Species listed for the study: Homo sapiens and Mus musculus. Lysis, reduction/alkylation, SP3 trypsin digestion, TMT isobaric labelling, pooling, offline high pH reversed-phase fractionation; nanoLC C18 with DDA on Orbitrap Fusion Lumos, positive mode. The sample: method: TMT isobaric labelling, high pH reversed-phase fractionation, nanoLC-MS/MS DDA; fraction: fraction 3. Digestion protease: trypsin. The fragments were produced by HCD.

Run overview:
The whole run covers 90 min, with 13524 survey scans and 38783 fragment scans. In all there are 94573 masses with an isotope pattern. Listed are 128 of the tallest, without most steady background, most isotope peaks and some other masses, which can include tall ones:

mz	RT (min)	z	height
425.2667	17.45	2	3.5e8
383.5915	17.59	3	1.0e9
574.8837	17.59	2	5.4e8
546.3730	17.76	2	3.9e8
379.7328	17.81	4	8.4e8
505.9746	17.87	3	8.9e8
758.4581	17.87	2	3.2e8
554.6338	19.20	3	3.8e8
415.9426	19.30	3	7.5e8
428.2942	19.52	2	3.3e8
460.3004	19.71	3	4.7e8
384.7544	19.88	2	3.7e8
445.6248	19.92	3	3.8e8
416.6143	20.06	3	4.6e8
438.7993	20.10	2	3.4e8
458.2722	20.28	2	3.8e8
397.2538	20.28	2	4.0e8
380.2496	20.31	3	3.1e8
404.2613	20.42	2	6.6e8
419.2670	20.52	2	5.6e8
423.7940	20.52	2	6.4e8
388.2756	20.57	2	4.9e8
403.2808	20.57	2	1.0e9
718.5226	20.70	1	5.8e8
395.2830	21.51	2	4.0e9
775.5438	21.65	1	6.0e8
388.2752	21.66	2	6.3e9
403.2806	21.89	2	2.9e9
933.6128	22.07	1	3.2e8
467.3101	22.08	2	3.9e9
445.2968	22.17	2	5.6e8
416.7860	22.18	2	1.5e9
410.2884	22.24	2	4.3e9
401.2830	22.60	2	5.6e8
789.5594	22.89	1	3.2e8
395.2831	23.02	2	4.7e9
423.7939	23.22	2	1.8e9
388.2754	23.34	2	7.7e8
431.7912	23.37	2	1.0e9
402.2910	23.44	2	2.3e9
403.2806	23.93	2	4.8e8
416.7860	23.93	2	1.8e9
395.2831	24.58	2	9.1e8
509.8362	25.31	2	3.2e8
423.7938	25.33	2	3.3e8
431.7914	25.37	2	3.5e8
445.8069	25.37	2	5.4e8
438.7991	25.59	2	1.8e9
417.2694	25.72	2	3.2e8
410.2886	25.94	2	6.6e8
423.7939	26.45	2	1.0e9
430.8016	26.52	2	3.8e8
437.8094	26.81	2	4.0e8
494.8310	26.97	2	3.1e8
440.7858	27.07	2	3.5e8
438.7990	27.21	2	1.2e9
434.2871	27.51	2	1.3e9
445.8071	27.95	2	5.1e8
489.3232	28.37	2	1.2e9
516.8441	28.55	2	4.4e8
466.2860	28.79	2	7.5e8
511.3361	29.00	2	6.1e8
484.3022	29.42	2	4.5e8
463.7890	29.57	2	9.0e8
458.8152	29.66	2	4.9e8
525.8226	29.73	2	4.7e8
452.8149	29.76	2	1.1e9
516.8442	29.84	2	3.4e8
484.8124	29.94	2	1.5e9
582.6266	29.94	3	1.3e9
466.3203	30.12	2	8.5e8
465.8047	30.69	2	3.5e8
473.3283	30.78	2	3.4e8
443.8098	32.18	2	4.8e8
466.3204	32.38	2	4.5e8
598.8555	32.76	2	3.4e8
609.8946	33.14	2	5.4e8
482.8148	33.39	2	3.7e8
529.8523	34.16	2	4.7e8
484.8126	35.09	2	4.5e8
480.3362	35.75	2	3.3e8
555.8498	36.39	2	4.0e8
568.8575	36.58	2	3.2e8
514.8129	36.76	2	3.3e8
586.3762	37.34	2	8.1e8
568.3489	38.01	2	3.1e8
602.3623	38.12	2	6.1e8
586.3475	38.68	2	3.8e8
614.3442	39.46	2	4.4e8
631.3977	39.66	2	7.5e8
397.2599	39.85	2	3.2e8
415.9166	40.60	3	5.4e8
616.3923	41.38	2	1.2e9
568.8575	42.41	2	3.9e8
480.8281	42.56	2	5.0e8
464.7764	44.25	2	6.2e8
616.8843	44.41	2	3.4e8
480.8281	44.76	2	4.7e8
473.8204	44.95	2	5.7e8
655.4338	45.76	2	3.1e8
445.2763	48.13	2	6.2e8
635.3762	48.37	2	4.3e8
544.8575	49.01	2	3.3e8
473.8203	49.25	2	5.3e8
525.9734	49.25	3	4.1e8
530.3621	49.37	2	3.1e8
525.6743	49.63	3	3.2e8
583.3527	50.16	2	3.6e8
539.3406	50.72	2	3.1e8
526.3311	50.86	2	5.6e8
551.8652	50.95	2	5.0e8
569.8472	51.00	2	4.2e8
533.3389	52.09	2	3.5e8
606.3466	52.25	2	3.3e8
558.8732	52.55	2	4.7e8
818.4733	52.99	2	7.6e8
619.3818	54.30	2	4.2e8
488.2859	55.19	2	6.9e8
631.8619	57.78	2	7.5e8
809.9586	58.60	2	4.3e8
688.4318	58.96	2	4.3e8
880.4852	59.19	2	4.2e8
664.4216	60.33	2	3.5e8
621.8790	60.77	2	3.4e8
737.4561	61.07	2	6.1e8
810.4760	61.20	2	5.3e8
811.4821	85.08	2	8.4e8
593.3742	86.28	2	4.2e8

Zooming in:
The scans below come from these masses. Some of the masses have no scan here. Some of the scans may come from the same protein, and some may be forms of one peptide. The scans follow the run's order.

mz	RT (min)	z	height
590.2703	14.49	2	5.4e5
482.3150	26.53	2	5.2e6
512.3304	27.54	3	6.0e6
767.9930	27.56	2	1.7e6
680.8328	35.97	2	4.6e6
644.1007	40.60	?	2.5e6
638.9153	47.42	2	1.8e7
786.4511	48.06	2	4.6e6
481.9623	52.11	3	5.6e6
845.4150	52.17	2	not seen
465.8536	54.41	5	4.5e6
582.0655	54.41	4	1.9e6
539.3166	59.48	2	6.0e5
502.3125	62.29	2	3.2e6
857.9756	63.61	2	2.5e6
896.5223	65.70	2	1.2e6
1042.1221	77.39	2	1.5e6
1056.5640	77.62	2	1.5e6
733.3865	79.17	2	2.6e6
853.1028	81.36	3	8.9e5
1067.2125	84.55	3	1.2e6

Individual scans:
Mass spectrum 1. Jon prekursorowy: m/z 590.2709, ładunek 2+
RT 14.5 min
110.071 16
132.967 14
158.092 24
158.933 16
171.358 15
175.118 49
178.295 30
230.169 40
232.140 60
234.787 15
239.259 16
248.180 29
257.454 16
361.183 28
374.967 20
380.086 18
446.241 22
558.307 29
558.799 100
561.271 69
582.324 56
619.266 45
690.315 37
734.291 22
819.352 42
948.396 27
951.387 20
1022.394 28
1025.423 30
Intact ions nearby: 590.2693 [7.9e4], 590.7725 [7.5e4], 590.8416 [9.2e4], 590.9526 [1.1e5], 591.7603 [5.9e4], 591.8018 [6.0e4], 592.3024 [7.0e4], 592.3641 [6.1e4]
Peptide matches:
#1 (tmt)-TDDEEEGR (98%)
Protein: FERM, ARHGEF and pleckstrin domain-containing protein 1 (Farp1, F8VPU2)
Assignments:
- y1, 175.118
- y2, 232.140
- y3, 361.183
- y5, 619.266
- y6, 734.291
- b2, 446.241
- b3, 561.271
- b4, 690.315
- b5, 819.352
- b6, 948.396
- y1-NH3, 158.092
- whole tag, 230.169

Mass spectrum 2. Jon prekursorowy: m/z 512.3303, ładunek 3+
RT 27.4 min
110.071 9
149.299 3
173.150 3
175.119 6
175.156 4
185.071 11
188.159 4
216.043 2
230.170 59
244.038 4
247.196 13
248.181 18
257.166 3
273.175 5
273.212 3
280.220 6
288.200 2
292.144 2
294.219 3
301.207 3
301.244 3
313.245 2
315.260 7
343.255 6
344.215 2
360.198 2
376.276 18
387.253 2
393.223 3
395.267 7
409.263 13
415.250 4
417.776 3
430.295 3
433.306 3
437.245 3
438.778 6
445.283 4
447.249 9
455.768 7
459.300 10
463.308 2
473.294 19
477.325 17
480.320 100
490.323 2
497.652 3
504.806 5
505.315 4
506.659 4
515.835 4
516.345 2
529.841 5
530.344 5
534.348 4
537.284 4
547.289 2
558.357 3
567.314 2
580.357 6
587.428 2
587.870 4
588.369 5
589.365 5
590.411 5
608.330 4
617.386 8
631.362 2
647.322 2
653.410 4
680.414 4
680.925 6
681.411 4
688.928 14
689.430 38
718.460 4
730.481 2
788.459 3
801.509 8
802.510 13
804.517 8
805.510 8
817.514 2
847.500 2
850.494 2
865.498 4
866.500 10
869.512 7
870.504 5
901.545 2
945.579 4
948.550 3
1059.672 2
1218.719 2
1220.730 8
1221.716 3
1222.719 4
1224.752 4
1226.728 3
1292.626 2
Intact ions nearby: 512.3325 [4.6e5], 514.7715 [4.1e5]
Peptide matches:
#1 (tmt)-K(tmt)TEQITK(tmt) (99%)
Protein: ARF GTPase-activating protein GIT2 (Git2, Q9JLQ2)
Assignments:
- y1, 376.276
- y2, 477.325
- y3, 590.411
- y4, 718.460
- y5, 847.500
- y6, 948.550
- b1, 587.428
- b1^2, 294.219
- b3, 817.514
- b3^2, 409.263
- b4, 945.579
- b4^2, 473.294
- b5^2, 529.841
- b6^2, 580.357
- y5-H2O^2, 415.250
- parent-NH3^3, 506.659
- whole tag, 230.170
- b5^2 iso1, 530.344

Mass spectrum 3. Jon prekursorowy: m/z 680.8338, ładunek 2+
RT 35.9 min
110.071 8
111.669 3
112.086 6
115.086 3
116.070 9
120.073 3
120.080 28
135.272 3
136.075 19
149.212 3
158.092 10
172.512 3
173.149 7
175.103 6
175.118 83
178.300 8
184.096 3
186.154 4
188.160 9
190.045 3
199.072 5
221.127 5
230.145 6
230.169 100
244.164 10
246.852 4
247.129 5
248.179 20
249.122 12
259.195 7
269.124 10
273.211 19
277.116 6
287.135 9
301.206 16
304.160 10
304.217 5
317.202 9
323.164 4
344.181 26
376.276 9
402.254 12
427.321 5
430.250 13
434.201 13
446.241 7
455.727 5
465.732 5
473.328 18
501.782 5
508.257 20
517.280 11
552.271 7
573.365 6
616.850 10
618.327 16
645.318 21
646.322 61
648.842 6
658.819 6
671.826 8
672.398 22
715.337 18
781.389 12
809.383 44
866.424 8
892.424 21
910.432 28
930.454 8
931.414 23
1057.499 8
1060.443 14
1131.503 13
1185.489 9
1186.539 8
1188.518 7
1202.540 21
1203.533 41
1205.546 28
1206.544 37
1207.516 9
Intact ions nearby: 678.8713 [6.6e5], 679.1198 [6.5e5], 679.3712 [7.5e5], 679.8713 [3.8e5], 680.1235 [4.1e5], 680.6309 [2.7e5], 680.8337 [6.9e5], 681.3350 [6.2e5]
Peptide matches:
#1 (tmt)-AESEYTFER (99%)
Protein: FERM, ARHGEF and pleckstrin domain-containing protein 1 (Farp1, F8VPU2)
Assignments:
- y1, 175.118
- y2, 304.160
- y4, 552.271
- y5, 715.337
- y7, 931.414
- b1, 301.206
- b2, 430.250
- b3, 517.280
- b4, 646.322
- b5, 809.383
- b6, 910.432
- b7, 1057.499
- b8, 1186.539
- y1-NH3, 158.092
- y2-NH3, 287.135
- y3-NH3, 434.201
- b6-H2O, 892.424
- a1, 273.211
- a2, 402.254
- a4, 618.327
- a5, 781.389
- parent-H2O^2, 671.826
- int. TF-CO, 221.127
- int. TF, 249.122
- int. FE, 277.116
- immonium R-NH3, 112.086
- immonium F, 120.080
- immonium Y, 136.075
- whole tag, 230.169

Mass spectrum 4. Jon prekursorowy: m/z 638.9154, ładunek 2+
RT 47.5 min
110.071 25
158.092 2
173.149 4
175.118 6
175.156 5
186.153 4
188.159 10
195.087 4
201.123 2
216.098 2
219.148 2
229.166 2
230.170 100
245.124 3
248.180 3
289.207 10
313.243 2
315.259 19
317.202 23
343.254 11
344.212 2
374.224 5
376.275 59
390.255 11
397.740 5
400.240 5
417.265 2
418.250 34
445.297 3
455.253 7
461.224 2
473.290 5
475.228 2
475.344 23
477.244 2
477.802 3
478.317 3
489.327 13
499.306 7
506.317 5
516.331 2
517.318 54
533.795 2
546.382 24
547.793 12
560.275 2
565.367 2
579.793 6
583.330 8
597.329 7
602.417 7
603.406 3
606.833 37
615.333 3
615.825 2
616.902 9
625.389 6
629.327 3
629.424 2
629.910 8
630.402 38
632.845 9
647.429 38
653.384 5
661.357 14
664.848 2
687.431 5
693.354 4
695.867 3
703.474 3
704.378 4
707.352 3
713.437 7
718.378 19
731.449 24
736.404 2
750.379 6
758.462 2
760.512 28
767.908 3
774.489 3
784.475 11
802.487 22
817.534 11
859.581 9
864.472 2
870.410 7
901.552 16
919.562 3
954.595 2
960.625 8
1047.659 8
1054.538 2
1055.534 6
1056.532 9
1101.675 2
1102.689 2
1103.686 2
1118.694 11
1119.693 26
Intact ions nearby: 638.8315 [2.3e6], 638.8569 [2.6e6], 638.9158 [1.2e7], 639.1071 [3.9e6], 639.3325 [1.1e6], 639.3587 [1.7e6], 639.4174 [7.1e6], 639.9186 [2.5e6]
Peptide matches:
#1 (tmt)-STVITAVK(tmt) (99%)
Protein: Cullin-associated NEDD8-dissociated protein 2 (Cand2, Q6ZQ73)
Assignments:
- y1, 376.275
- y2, 475.344
- y3, 546.382
- y4, 647.429
- y5, 760.512
- y6, 859.581
- y7, 960.625
- b1, 317.202
- b2, 418.250
- b3, 517.318
- b4, 630.402
- b5, 731.449
- b6, 802.487
- b7, 901.552
- b2-H2O, 400.240
- b3-H2O, 499.306
- b5-H2O, 713.437
- b6-H2O, 784.475
- a1, 289.207
- a2, 390.255
- a3, 489.327
- a6, 774.489
- parent-H2O^2, 629.910
- int. TV, 201.123
- whole tag, 230.170

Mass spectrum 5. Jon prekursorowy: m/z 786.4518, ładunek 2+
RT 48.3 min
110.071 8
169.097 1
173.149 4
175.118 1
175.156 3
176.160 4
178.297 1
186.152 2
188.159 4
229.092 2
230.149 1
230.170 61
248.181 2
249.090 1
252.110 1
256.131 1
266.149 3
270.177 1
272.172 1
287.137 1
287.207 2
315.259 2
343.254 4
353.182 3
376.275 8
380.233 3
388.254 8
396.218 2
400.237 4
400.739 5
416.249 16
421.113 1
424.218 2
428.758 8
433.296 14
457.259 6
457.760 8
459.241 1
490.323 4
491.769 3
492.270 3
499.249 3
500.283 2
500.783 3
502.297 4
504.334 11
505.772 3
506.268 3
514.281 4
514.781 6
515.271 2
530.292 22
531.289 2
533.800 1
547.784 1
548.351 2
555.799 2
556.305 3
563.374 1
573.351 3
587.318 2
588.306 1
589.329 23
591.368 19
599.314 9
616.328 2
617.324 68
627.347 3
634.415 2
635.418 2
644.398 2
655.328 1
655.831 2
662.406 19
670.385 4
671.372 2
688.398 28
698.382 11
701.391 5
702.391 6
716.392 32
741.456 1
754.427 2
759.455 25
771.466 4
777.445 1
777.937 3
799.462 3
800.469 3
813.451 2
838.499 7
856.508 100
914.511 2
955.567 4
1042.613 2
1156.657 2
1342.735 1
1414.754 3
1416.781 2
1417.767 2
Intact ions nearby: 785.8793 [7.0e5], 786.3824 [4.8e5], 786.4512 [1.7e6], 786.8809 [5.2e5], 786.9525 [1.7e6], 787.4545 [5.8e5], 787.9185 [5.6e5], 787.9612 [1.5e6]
Peptide matches:
#1 (tmt)-WNSVPPASAGK(tmt) (99%)
Protein: Protein LYRIC (Mtdh, Q80WJ7)
Assignments:
- y1, 376.275
- y2, 433.296
- y3, 504.334
- y4, 591.368
- y5, 662.406
- y6, 759.455
- y6^2, 380.233
- y7, 856.508
- y7^2, 428.758
- y8, 955.567
- y9, 1042.613
- y10, 1156.657
- b1, 416.249
- b2, 530.292
- b3, 617.324
- b4, 716.392
- b5, 813.451
- y4-H2O, 573.351
- y5-H2O, 644.398
- y7-H2O, 838.499
- b3-H2O, 599.314
- b4-H2O, 698.382
- a1, 388.254
- a2, 502.297
- a3, 589.329
- a4, 688.398
- parent-H2O^2, 777.445
- parent-NH3^2, 777.937
- int. PA, 169.097
- int. PAS, 256.131
- int. PPA, 266.149
- int. ASAG, 287.137
- int. PPAS, 353.182
- int. PPASA, 424.218
- whole tag, 230.170

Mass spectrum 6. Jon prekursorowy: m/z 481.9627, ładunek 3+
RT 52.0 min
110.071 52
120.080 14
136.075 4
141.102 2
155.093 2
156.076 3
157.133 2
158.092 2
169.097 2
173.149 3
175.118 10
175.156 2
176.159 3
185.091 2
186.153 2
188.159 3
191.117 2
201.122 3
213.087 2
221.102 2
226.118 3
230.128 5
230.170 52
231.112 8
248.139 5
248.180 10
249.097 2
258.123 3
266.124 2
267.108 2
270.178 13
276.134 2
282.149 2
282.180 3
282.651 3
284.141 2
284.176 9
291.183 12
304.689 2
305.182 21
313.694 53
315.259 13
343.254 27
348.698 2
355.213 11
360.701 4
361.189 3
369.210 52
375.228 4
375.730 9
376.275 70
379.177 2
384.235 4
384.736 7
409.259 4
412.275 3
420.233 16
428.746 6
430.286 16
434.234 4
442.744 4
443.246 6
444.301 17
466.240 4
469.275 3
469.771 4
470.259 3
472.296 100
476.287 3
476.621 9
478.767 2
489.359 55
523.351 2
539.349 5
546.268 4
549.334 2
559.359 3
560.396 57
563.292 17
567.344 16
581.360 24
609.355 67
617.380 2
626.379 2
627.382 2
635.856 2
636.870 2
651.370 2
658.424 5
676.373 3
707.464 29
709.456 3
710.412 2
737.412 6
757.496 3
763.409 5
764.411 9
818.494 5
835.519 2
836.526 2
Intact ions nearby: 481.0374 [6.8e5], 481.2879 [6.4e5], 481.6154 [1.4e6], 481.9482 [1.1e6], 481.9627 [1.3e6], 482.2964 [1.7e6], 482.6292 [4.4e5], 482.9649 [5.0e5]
Peptide matches:
#1 (tmt)-LEHQFALK(tmt) (99%)
Protein: Lysosomal alpha-mannosidase (Man2b1, O09159)
Assignments:
- y1, 376.275
- y2, 489.359
- y3, 560.396
- y4, 707.464
- y5, 835.519
- b1, 343.254
- b2, 472.296
- b3, 609.355
- b3^2, 305.182
- b4, 737.412
- b4^2, 369.210
- b5^2, 442.744
- y5-NH3, 818.494
- b4-NH3^2, 360.701
- b5-NH3^2, 434.234
- a1, 315.259
- a2, 444.301
- a3, 581.360
- parent-NH3^3, 476.287
- int. QF-CO, 248.139
- int. EH-H2O, 249.097
- int. HQ, 266.124
- int. EH, 267.108
- int. QF, 276.134
- immonium H, 110.071
- immonium F, 120.080
- whole tag, 230.170
- y5 iso1, 836.526

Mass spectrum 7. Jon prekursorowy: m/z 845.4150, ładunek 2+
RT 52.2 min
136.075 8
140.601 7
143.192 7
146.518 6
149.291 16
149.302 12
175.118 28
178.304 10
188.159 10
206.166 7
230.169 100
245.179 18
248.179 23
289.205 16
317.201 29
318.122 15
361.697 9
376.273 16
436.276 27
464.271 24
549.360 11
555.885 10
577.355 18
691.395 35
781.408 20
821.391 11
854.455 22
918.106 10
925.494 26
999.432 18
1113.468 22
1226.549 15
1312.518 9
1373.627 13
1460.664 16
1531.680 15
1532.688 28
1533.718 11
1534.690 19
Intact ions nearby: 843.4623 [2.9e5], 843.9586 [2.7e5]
Peptide matches:
#1 (tmt)-SFLNYAQSSQC(cam)R (99%)
Protein: Protein MEMO1 (Memo1, Q91VH6)
Assignments:
- y1, 175.118
- y8, 999.432
- y9, 1113.468
- y10, 1226.549
- y11, 1373.627
- b1, 317.201
- b2, 464.271
- b3, 577.355
- b4, 691.395
- b5, 854.455
- b6, 925.494
- y2-NH3, 318.122
- a1, 289.205
- a2, 436.276
- a3, 549.360
- immonium Y, 136.075
- whole tag, 230.169

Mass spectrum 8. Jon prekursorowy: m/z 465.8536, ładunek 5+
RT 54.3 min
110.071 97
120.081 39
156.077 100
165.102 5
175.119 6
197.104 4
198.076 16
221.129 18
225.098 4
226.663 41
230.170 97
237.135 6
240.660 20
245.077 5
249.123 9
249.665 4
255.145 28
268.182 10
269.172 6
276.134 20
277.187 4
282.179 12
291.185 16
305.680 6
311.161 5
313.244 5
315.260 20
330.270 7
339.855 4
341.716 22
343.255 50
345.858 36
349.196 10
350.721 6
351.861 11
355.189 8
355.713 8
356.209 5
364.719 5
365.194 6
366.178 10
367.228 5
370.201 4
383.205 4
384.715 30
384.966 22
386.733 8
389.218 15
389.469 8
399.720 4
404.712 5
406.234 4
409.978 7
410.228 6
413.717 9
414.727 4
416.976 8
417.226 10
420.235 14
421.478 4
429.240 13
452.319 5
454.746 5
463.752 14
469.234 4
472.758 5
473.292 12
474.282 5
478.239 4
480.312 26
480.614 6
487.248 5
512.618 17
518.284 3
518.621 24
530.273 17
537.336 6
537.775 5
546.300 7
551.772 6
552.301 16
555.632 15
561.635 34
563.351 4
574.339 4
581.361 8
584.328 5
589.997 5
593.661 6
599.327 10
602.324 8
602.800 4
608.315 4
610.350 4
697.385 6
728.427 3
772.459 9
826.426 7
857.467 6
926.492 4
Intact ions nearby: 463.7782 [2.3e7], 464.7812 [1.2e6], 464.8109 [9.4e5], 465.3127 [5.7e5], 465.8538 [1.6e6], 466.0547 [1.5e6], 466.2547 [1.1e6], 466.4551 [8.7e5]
Peptide matches:
#1 (tmt)-LHTFESHK(tmt)DEIFQVH (99%)
Protein: Histone-binding protein RBBP7 (Rbbp7, Q60973)
Assignments:
- y1, 156.077
- y2, 255.145
- y3, 383.205
- y4, 530.273
- b1, 343.255
- b2, 480.312
- b2^2, 240.660
- b3, 581.361
- b3^2, 291.185
- b4, 728.427
- b4^2, 364.719
- b5, 857.467
- b5^2, 429.240
- b6^2, 472.758
- b9^3, 518.621
- b10^3, 561.635
- b11^3, 599.327
- y2-H2O, 237.135
- y3-H2O, 365.194
- y3-NH3, 366.178
- b3-H2O, 563.351
- b3-H2O^2, 282.179
- b4-H2O^2, 355.713
- b5-H2O^2, 420.235
- b6-H2O, 926.492
- b6-H2O^2, 463.752
- a1, 315.260
- a2, 452.319
- int. SH-CO, 197.104
- int. TF-CO, 221.129
- int. SH, 225.098
- int. DE, 245.077
- int. TF, 249.123
- int. FQ, 276.134
- int. IFQ, 389.218
- int. K(tmt)D, 473.292
- int. HK(tmt)D, 610.350
- int. SHK(tmt)D, 697.385
- immonium H, 110.071
- immonium F, 120.081
- whole tag, 230.170

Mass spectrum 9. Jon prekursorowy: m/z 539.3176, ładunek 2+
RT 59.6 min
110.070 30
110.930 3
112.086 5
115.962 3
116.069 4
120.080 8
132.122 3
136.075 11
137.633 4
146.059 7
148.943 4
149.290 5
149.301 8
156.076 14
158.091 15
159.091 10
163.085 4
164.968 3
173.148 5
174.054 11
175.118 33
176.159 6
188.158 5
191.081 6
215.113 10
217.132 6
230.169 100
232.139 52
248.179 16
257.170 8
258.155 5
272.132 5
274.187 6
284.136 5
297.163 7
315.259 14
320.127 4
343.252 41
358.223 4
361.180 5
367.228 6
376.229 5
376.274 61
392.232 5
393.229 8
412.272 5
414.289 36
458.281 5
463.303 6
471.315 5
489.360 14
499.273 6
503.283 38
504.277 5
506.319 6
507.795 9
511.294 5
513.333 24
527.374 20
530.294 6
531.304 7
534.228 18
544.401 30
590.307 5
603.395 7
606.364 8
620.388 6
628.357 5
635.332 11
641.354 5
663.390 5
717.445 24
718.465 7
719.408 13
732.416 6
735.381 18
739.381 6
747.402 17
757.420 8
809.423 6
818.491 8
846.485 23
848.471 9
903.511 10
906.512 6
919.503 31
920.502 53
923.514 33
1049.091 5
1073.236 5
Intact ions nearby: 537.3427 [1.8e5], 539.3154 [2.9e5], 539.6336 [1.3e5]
Peptide matches:
#1 (tmt)-LALW(kyn)EGR (85%)
Protein: FERM, ARHGEF and pleckstrin domain-containing protein 1 (Farp1, F8VPU2)
Assignments:
- y1, 175.118
- y2, 232.139
- y3, 361.180
- y6, 735.381
- b1, 343.252
- b2, 414.289
- b3, 527.374
- b4, 717.445
- b5, 846.485
- b6, 903.511
- y1-NH3, 158.091
- y2-NH3, 215.113
- y4-NH3, 534.228
- a1, 315.259
- a5, 818.491
- immonium R-NH3, 112.086
- immonium W, 159.091
- whole tag, 230.169

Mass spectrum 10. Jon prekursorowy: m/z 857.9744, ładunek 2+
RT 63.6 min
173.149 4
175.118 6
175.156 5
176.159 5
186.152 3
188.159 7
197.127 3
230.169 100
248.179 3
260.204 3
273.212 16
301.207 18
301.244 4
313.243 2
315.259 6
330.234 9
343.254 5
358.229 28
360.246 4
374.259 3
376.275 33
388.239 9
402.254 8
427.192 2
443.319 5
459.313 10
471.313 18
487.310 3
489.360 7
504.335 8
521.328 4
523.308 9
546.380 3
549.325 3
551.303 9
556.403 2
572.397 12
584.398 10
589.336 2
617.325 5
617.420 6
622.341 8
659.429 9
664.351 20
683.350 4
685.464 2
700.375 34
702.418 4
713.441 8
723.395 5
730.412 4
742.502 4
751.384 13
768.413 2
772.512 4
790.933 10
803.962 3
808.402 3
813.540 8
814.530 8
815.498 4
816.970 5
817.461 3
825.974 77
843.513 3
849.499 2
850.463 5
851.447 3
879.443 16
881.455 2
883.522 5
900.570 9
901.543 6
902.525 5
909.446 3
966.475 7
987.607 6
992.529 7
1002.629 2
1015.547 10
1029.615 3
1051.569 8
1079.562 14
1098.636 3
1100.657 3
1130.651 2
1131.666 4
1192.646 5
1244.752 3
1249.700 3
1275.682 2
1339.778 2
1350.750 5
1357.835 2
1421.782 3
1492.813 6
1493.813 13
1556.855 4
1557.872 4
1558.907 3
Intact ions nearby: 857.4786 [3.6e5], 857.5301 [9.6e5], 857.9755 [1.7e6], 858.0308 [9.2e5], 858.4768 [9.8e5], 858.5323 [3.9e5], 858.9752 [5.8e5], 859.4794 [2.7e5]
Peptide matches:
#1 (tmt)-ATFDSGTGLLM(ox)K(tmt) (99%)
Protein: Lysosomal alpha-mannosidase (Man2b1, O09159)
Assignments:
- y1, 376.275
- y2, 523.308
- b1, 301.207
- b2, 402.254
- b3, 549.325
- b4, 664.351
- b5, 751.384
- b6, 808.402
- b7, 909.446
- b8, 966.475
- b9, 1079.562
- b10, 1192.646
- y2-CH4SO, 459.313
- y3-CH4SO, 572.397
- y5-CH4SO, 742.502
- y7-CH4SO, 900.570
- y8-CH4SO, 987.607
- y10-CH4SO, 1249.700
- y11-CH4SO, 1350.750
- b11-CH4SO, 1275.682
- a1, 273.212
- a2, 374.259
- a3, 521.328
- a7, 881.455
- a9, 1051.569
- parent-CH4SO^2, 825.974
- whole tag, 230.169

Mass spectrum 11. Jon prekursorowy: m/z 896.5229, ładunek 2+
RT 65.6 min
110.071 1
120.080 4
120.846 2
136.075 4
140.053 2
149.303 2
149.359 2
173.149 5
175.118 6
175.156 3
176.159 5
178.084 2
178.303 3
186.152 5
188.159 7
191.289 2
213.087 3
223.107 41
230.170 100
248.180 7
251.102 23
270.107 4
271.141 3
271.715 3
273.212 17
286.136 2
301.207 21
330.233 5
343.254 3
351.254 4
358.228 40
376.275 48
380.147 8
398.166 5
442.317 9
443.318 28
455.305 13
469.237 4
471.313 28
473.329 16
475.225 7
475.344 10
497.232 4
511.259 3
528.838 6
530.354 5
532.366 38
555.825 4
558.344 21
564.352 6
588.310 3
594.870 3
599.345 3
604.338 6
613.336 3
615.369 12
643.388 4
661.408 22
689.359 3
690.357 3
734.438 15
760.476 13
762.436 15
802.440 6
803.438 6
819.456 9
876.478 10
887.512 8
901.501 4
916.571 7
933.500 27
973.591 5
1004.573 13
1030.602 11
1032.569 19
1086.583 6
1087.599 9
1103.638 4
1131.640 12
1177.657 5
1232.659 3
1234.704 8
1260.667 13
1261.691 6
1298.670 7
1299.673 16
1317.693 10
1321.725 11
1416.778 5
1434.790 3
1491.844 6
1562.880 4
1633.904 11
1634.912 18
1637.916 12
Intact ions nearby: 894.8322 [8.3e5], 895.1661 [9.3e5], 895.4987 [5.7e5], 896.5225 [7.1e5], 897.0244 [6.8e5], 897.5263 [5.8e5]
Peptide matches:
#1 (tmt)-AGISGFGGGVVEGVK(tmt) (99%)
Protein: Transmembrane and coiled-coil domains protein 2 (Tmcc2, Q80W04)
Assignments:
- y1, 376.275
- y2, 475.344
- y3, 532.366
- y4, 661.408
- y5, 760.476
- y7, 916.571
- y8, 973.591
- y9, 1030.602
- y11, 1234.704
- y12, 1321.725
- y14, 1491.844
- b1, 301.207
- b2, 358.228
- b3, 471.313
- b4, 558.344
- b5, 615.369
- b6, 762.436
- b7, 819.456
- b8, 876.478
- b9, 933.500
- b10, 1032.569
- b11, 1131.640
- b12, 1260.667
- b13, 1317.693
- b14, 1416.778
- a1, 273.212
- a2, 330.233
- a3, 443.318
- a4, 530.354
- a6, 734.438
- a10, 1004.573
- a11, 1103.638
- parent-H2O^2, 887.512
- int. GGGV, 271.141
- immonium F, 120.080
- whole tag, 230.170

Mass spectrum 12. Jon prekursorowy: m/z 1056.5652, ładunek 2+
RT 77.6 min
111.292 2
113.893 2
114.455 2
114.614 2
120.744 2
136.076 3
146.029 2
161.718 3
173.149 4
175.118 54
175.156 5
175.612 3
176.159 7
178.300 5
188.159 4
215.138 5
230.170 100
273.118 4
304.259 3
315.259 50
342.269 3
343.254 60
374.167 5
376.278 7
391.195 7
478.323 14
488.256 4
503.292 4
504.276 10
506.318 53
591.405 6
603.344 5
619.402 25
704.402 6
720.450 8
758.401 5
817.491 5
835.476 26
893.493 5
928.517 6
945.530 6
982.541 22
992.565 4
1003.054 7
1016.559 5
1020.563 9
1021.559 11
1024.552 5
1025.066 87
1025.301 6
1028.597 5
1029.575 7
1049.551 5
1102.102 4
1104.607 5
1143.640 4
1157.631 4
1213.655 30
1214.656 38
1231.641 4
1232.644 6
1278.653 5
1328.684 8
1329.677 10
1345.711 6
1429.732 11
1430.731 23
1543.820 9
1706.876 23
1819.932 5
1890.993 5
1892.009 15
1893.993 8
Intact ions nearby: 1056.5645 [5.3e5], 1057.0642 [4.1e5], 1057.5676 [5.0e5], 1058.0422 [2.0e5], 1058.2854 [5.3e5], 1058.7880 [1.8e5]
Peptide matches:
#1 (tmt)-IYITDGQM(ox)QLTVLTDR (99%)
Protein: Lysosomal alpha-mannosidase (Man2b1, O09159)
Assignments:
- y1, 175.118
- y3, 391.195
- y4, 504.276
- y5, 603.344
- y6, 704.402
- y7, 817.491
- y8, 945.530
- b1, 343.254
- b2, 506.318
- b3, 619.402
- b4, 720.450
- b5, 835.476
- b7, 1020.563
- y2-NH3, 273.118
- y3-NH3, 374.167
- y8-NH3, 928.517
- y11-CH4SO, 1213.655
- y12-CH4SO, 1328.684
- y13-CH4SO, 1429.732
- a1, 315.259
- a2, 478.323
- a3, 591.405
- a7, 992.565
- immonium Y, 136.076
- whole tag, 230.170
- b7 iso1, 1021.559
- y11-CH4SO iso1, 1214.656
- y12-CH4SO iso1, 1329.677

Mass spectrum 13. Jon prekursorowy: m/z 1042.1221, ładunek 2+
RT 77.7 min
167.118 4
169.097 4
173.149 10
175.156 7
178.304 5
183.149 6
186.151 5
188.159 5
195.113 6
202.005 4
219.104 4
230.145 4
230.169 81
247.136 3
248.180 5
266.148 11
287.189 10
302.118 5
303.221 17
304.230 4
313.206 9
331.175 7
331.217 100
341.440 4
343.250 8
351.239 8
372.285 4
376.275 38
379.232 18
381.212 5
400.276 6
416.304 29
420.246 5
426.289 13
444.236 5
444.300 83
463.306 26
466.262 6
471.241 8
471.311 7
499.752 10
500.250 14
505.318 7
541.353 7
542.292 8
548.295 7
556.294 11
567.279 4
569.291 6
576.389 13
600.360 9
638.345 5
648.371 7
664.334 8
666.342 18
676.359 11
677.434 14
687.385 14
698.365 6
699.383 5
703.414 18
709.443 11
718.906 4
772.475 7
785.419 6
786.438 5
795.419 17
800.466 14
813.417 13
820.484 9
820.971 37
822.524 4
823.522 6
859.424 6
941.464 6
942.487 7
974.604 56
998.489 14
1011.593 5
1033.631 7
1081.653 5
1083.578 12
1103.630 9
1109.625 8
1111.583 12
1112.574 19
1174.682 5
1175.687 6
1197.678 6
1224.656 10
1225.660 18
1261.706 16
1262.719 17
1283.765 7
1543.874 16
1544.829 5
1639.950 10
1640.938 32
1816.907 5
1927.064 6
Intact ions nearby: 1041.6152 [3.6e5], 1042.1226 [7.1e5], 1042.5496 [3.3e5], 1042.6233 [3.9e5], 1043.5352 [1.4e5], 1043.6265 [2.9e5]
Peptide matches:
#1 (tmt)-TLPPAISAEPSITLSK(tmt) (99%)
Protein: Protein LYRIC (Mtdh, Q80WJ7)
Assignments:
- y1, 376.275
- y2, 463.306
- y3, 576.389
- y4, 677.434
- y7, 974.604
- y9, 1174.682
- y10, 1261.706
- y14, 1639.950
- b1, 331.217
- b2, 444.300
- b3, 541.353
- b5, 709.443
- b6, 822.524
- b9, 1109.625
- b2-H2O, 426.289
- a1, 303.221
- a2, 416.304
- int. PPA, 266.148
- int. LPPA, 379.232
- int. PPAIS, 466.262
- int. PAISAE, 569.291
- whole tag, 230.169
- y9 iso1, 1175.687
- y10 iso1, 1262.719

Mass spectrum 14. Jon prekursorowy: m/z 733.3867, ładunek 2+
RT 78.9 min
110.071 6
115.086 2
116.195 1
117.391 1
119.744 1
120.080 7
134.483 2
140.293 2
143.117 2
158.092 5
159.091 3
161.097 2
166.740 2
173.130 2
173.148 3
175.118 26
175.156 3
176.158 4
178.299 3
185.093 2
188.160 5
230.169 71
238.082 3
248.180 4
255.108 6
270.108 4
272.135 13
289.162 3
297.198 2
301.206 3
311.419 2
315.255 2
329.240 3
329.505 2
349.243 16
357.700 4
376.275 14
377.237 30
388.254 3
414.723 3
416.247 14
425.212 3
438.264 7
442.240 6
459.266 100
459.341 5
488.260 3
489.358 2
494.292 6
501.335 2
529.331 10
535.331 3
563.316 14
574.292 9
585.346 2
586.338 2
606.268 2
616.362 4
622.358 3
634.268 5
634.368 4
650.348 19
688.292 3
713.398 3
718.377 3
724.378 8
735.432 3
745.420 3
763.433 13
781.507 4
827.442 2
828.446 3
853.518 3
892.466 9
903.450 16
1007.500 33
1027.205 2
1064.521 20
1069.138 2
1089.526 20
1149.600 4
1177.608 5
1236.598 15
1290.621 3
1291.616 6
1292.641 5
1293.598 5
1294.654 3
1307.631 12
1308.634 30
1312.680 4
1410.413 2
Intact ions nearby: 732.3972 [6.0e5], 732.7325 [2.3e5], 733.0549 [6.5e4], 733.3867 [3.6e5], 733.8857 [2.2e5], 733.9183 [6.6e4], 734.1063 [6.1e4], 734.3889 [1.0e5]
Peptide matches:
#1 (tmt)-FWSLEDGLNR (99%)
Protein: Tudor-interacting repair regulator protein (Nudt16l1, Q8VHN8)
Assignments:
- y1, 175.118
- y2, 289.162
- y4, 459.266
- y5, 574.292
- y8, 903.450
- y9, 1089.526
- b1, 377.237
- b2, 563.316
- b3, 650.348
- b4, 763.433
- b5, 892.466
- b6, 1007.500
- b7, 1064.521
- b8, 1177.608
- y1-NH3, 158.092
- y2-NH3, 272.135
- y4-NH3, 442.240
- b4-H2O, 745.420
- a1, 349.243
- a3, 622.358
- a4, 735.432
- parent-H2O^2, 724.378
- immonium F, 120.080
- immonium W, 159.091
- whole tag, 230.169

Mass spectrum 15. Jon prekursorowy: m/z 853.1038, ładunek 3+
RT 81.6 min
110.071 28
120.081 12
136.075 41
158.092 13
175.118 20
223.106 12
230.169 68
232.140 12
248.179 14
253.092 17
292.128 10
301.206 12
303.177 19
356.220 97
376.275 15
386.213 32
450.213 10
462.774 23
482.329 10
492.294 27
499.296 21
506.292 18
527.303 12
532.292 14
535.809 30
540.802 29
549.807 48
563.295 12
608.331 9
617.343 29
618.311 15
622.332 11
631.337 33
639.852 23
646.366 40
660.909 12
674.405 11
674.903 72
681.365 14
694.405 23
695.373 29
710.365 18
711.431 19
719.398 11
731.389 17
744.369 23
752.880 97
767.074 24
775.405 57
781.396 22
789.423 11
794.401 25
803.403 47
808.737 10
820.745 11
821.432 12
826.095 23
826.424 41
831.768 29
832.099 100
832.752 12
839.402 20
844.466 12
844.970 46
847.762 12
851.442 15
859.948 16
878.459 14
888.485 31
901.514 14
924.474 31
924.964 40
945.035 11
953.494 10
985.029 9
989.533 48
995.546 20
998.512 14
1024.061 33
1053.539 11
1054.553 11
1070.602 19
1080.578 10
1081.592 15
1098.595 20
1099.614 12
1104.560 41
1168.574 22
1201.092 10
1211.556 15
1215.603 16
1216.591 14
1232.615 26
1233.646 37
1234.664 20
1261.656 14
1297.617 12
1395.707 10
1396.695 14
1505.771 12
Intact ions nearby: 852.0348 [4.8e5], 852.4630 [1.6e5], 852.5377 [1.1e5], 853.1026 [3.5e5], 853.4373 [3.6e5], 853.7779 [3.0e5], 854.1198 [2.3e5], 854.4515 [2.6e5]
Peptide matches:
#1 (tmt)-LRPDVNSSYQDTLEFLM(ox)AGR (99%)
Protein: FERM, ARHGEF and pleckstrin domain-containing protein 1 (Farp1, F8VPU2)
Assignments:
- y1, 175.118
- y2, 232.140
- y3, 303.177
- y4, 450.213
- y5, 563.295
- y6, 710.365
- y7, 839.402
- y9, 1053.539
- y10, 1168.574
- b4, 711.431
- b4^2, 356.220
- b6^2, 462.774
- b7^2, 506.292
- b8, 1098.595
- b8^2, 549.807
- b9, 1261.656
- b9^2, 631.337
- b10^2, 695.373
- b11^2, 752.880
- b12^2, 803.403
- b13^2, 859.948
- b14^2, 924.474
- b16^2, 1054.553
- y1-NH3, 158.092
- y4-CH4SO, 386.213
- y5-CH4SO, 499.296
- y6-CH4SO, 646.366
- y7-CH4SO, 775.405
- y8-CH4SO, 888.485
- y9-CH4SO, 989.533
- y10-CH4SO, 1104.560
- y11-CH4SO, 1232.615
- b2-NH3, 482.329
- b4-NH3, 694.405
- b8-NH3, 1081.592
- b8-H2O^2, 540.802
- b9-H2O^2, 622.332
- b11-NH3^2, 744.369
- b12-H2O^2, 794.401
- b13-NH3^2, 851.442
- parent-CH4SO^3, 831.768
- immonium F, 120.081
- immonium Y, 136.075
- whole tag, 230.169
Likely co-fragmented peptide: (tmt)-AMEGIFIK(tmt)PGADLSTGHDEL (3+, m/z 853.79): b4 618.311, b5 731.389, b6 878.459, y12 1211.556

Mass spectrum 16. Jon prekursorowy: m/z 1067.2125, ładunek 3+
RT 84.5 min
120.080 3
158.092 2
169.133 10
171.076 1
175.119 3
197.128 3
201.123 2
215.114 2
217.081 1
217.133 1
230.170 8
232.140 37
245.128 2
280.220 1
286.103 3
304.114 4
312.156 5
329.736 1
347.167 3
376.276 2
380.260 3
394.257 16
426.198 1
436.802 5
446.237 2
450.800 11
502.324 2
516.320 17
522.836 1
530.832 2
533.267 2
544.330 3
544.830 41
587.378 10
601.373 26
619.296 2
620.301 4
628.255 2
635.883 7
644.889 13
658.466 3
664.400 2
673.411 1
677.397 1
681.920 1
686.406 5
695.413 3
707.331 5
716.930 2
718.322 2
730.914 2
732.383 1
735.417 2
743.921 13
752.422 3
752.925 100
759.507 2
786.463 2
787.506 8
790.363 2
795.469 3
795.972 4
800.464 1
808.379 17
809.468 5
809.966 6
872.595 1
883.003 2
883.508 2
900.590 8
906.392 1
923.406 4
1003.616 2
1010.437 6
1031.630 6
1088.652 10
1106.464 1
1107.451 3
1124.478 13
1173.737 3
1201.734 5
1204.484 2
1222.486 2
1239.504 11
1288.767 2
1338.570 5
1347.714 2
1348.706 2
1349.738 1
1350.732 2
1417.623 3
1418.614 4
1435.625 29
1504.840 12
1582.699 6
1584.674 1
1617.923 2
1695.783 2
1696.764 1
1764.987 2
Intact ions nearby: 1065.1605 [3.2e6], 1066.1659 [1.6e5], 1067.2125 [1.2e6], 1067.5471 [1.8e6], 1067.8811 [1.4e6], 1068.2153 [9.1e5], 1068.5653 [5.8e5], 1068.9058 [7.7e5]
Peptide matches:
#1 (tmt)-K(tmt)AELMGISTDIFPVDNSDTSSSVDGR (99%)
Protein: PHD finger protein 14 (Phf14, Q9D4H9)
Assignments:
- y1, 175.119
- y2, 232.140
- y3, 347.167
- y4, 446.237
- y5, 533.267
- y6, 620.301
- y7, 707.331
- y8, 808.379
- y9, 923.406
- y10, 1010.437
- y11, 1124.478
- y12, 1239.504
- y13, 1338.570
- y14, 1435.625
- y14^2, 718.322
- y15, 1582.699
- y16, 1695.783
- b2, 658.466
- b2^2, 329.736
- b3, 787.506
- b3^2, 394.257
- b4, 900.590
- b4^2, 450.800
- b5, 1031.630
- b5^2, 516.320
- b6, 1088.652
- b6^2, 544.830
- b7, 1201.734
- b7^2, 601.373
- b8, 1288.767
- b8^2, 644.889
- b9^2, 695.413
- b10, 1504.840
- b10^2, 752.925
- b11, 1617.923
- b11^2, 809.468
- b12, 1764.987
- b12^2, 883.003
- y1-NH3, 158.092
- y2-NH3, 215.114
- y8-H2O, 790.363
- y11-H2O, 1106.464
- y11-NH3, 1107.451
- y12-NH3, 1222.486
- y14-H2O, 1417.623
- y14-NH3, 1418.614
- b8-H2O^2, 635.883
- b9-H2O^2, 686.406
- b10-H2O^2, 743.921
- b11-H2O^2, 800.464
- a3, 759.507
- a4, 872.595
- a7, 1173.737
- int. PV-CO, 169.133
- int. PV, 197.128
- int. IS, 201.123
- int. TD, 217.081
- int. FP-CO, 217.133
- int. FP, 245.128
- int. STD-H2O, 286.103
- int. STD, 304.114
- int. PVD, 312.156
- int. PVDN, 426.198
- int. PVDNSD, 628.255
- immonium F, 120.080
- whole tag, 230.170
- b11^2 iso1, 809.966
- b12^2 iso1, 883.508

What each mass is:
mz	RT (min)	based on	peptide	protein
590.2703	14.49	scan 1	(tmt)-TDDEEEGR	Farp1
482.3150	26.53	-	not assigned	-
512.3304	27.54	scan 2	(tmt)-K(tmt)TEQITK(tmt)	Git2
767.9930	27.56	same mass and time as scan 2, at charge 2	(tmt)-K(tmt)TEQITK(tmt)	Git2
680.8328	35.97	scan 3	(tmt)-AESEYTFER	Farp1
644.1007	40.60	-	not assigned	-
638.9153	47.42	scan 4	(tmt)-STVITAVK(tmt)	Cand2
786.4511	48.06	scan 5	(tmt)-WNSVPPASAGK(tmt)	Mtdh
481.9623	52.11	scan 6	(tmt)-LEHQFALK(tmt)	Man2b1
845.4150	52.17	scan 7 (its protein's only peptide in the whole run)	(tmt)-SFLNYAQSSQC(cam)R	Memo1 (rests on one peptide)
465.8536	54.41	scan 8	(tmt)-LHTFESHK(tmt)DEIFQVH	Rbbp7
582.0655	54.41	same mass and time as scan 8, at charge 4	(tmt)-LHTFESHK(tmt)DEIFQVH	Rbbp7
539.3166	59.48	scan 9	(tmt)-LALW(kyn)EGR	Farp1
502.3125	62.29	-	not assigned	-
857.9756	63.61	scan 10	(tmt)-ATFDSGTGLLM(ox)K(tmt)	Man2b1
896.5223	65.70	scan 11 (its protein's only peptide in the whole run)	(tmt)-AGISGFGGGVVEGVK(tmt)	Tmcc2 (rests on one peptide)
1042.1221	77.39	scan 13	(tmt)-TLPPAISAEPSITLSK(tmt)	Mtdh
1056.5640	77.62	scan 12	(tmt)-IYITDGQM(ox)QLTVLTDR	Man2b1
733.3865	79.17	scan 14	(tmt)-FWSLEDGLNR	Nudt16l1
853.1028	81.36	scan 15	(tmt)-LRPDVNSSYQDTLEFLM(ox)AGR	Farp1
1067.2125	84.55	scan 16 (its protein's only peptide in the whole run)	(tmt)-K(tmt)AELMGISTDIFPVDNSDTSSSVDGR	Phf14 (rests on one peptide)

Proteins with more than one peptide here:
- Scans 1, 3, 9 and 15: 4 peptides of FERM, ARHGEF and pleckstrin domain-containing protein 1 (Farp1, F8VPU2). These scans cover residues 280-299, 527-534, 608-614 and 1014-1022 of its 1048 residues.
- Scans 5 and 13: 2 peptides of Protein LYRIC (Mtdh, Q80WJ7). These scans cover residues 301-311 and 508-523 of its 579 residues.
- Scans 6, 10 and 12: 3 peptides of Lysosomal alpha-mannosidase (Man2b1, O09159). These scans cover residues 615-626, 783-798 and 918-925 of its 1013 residues.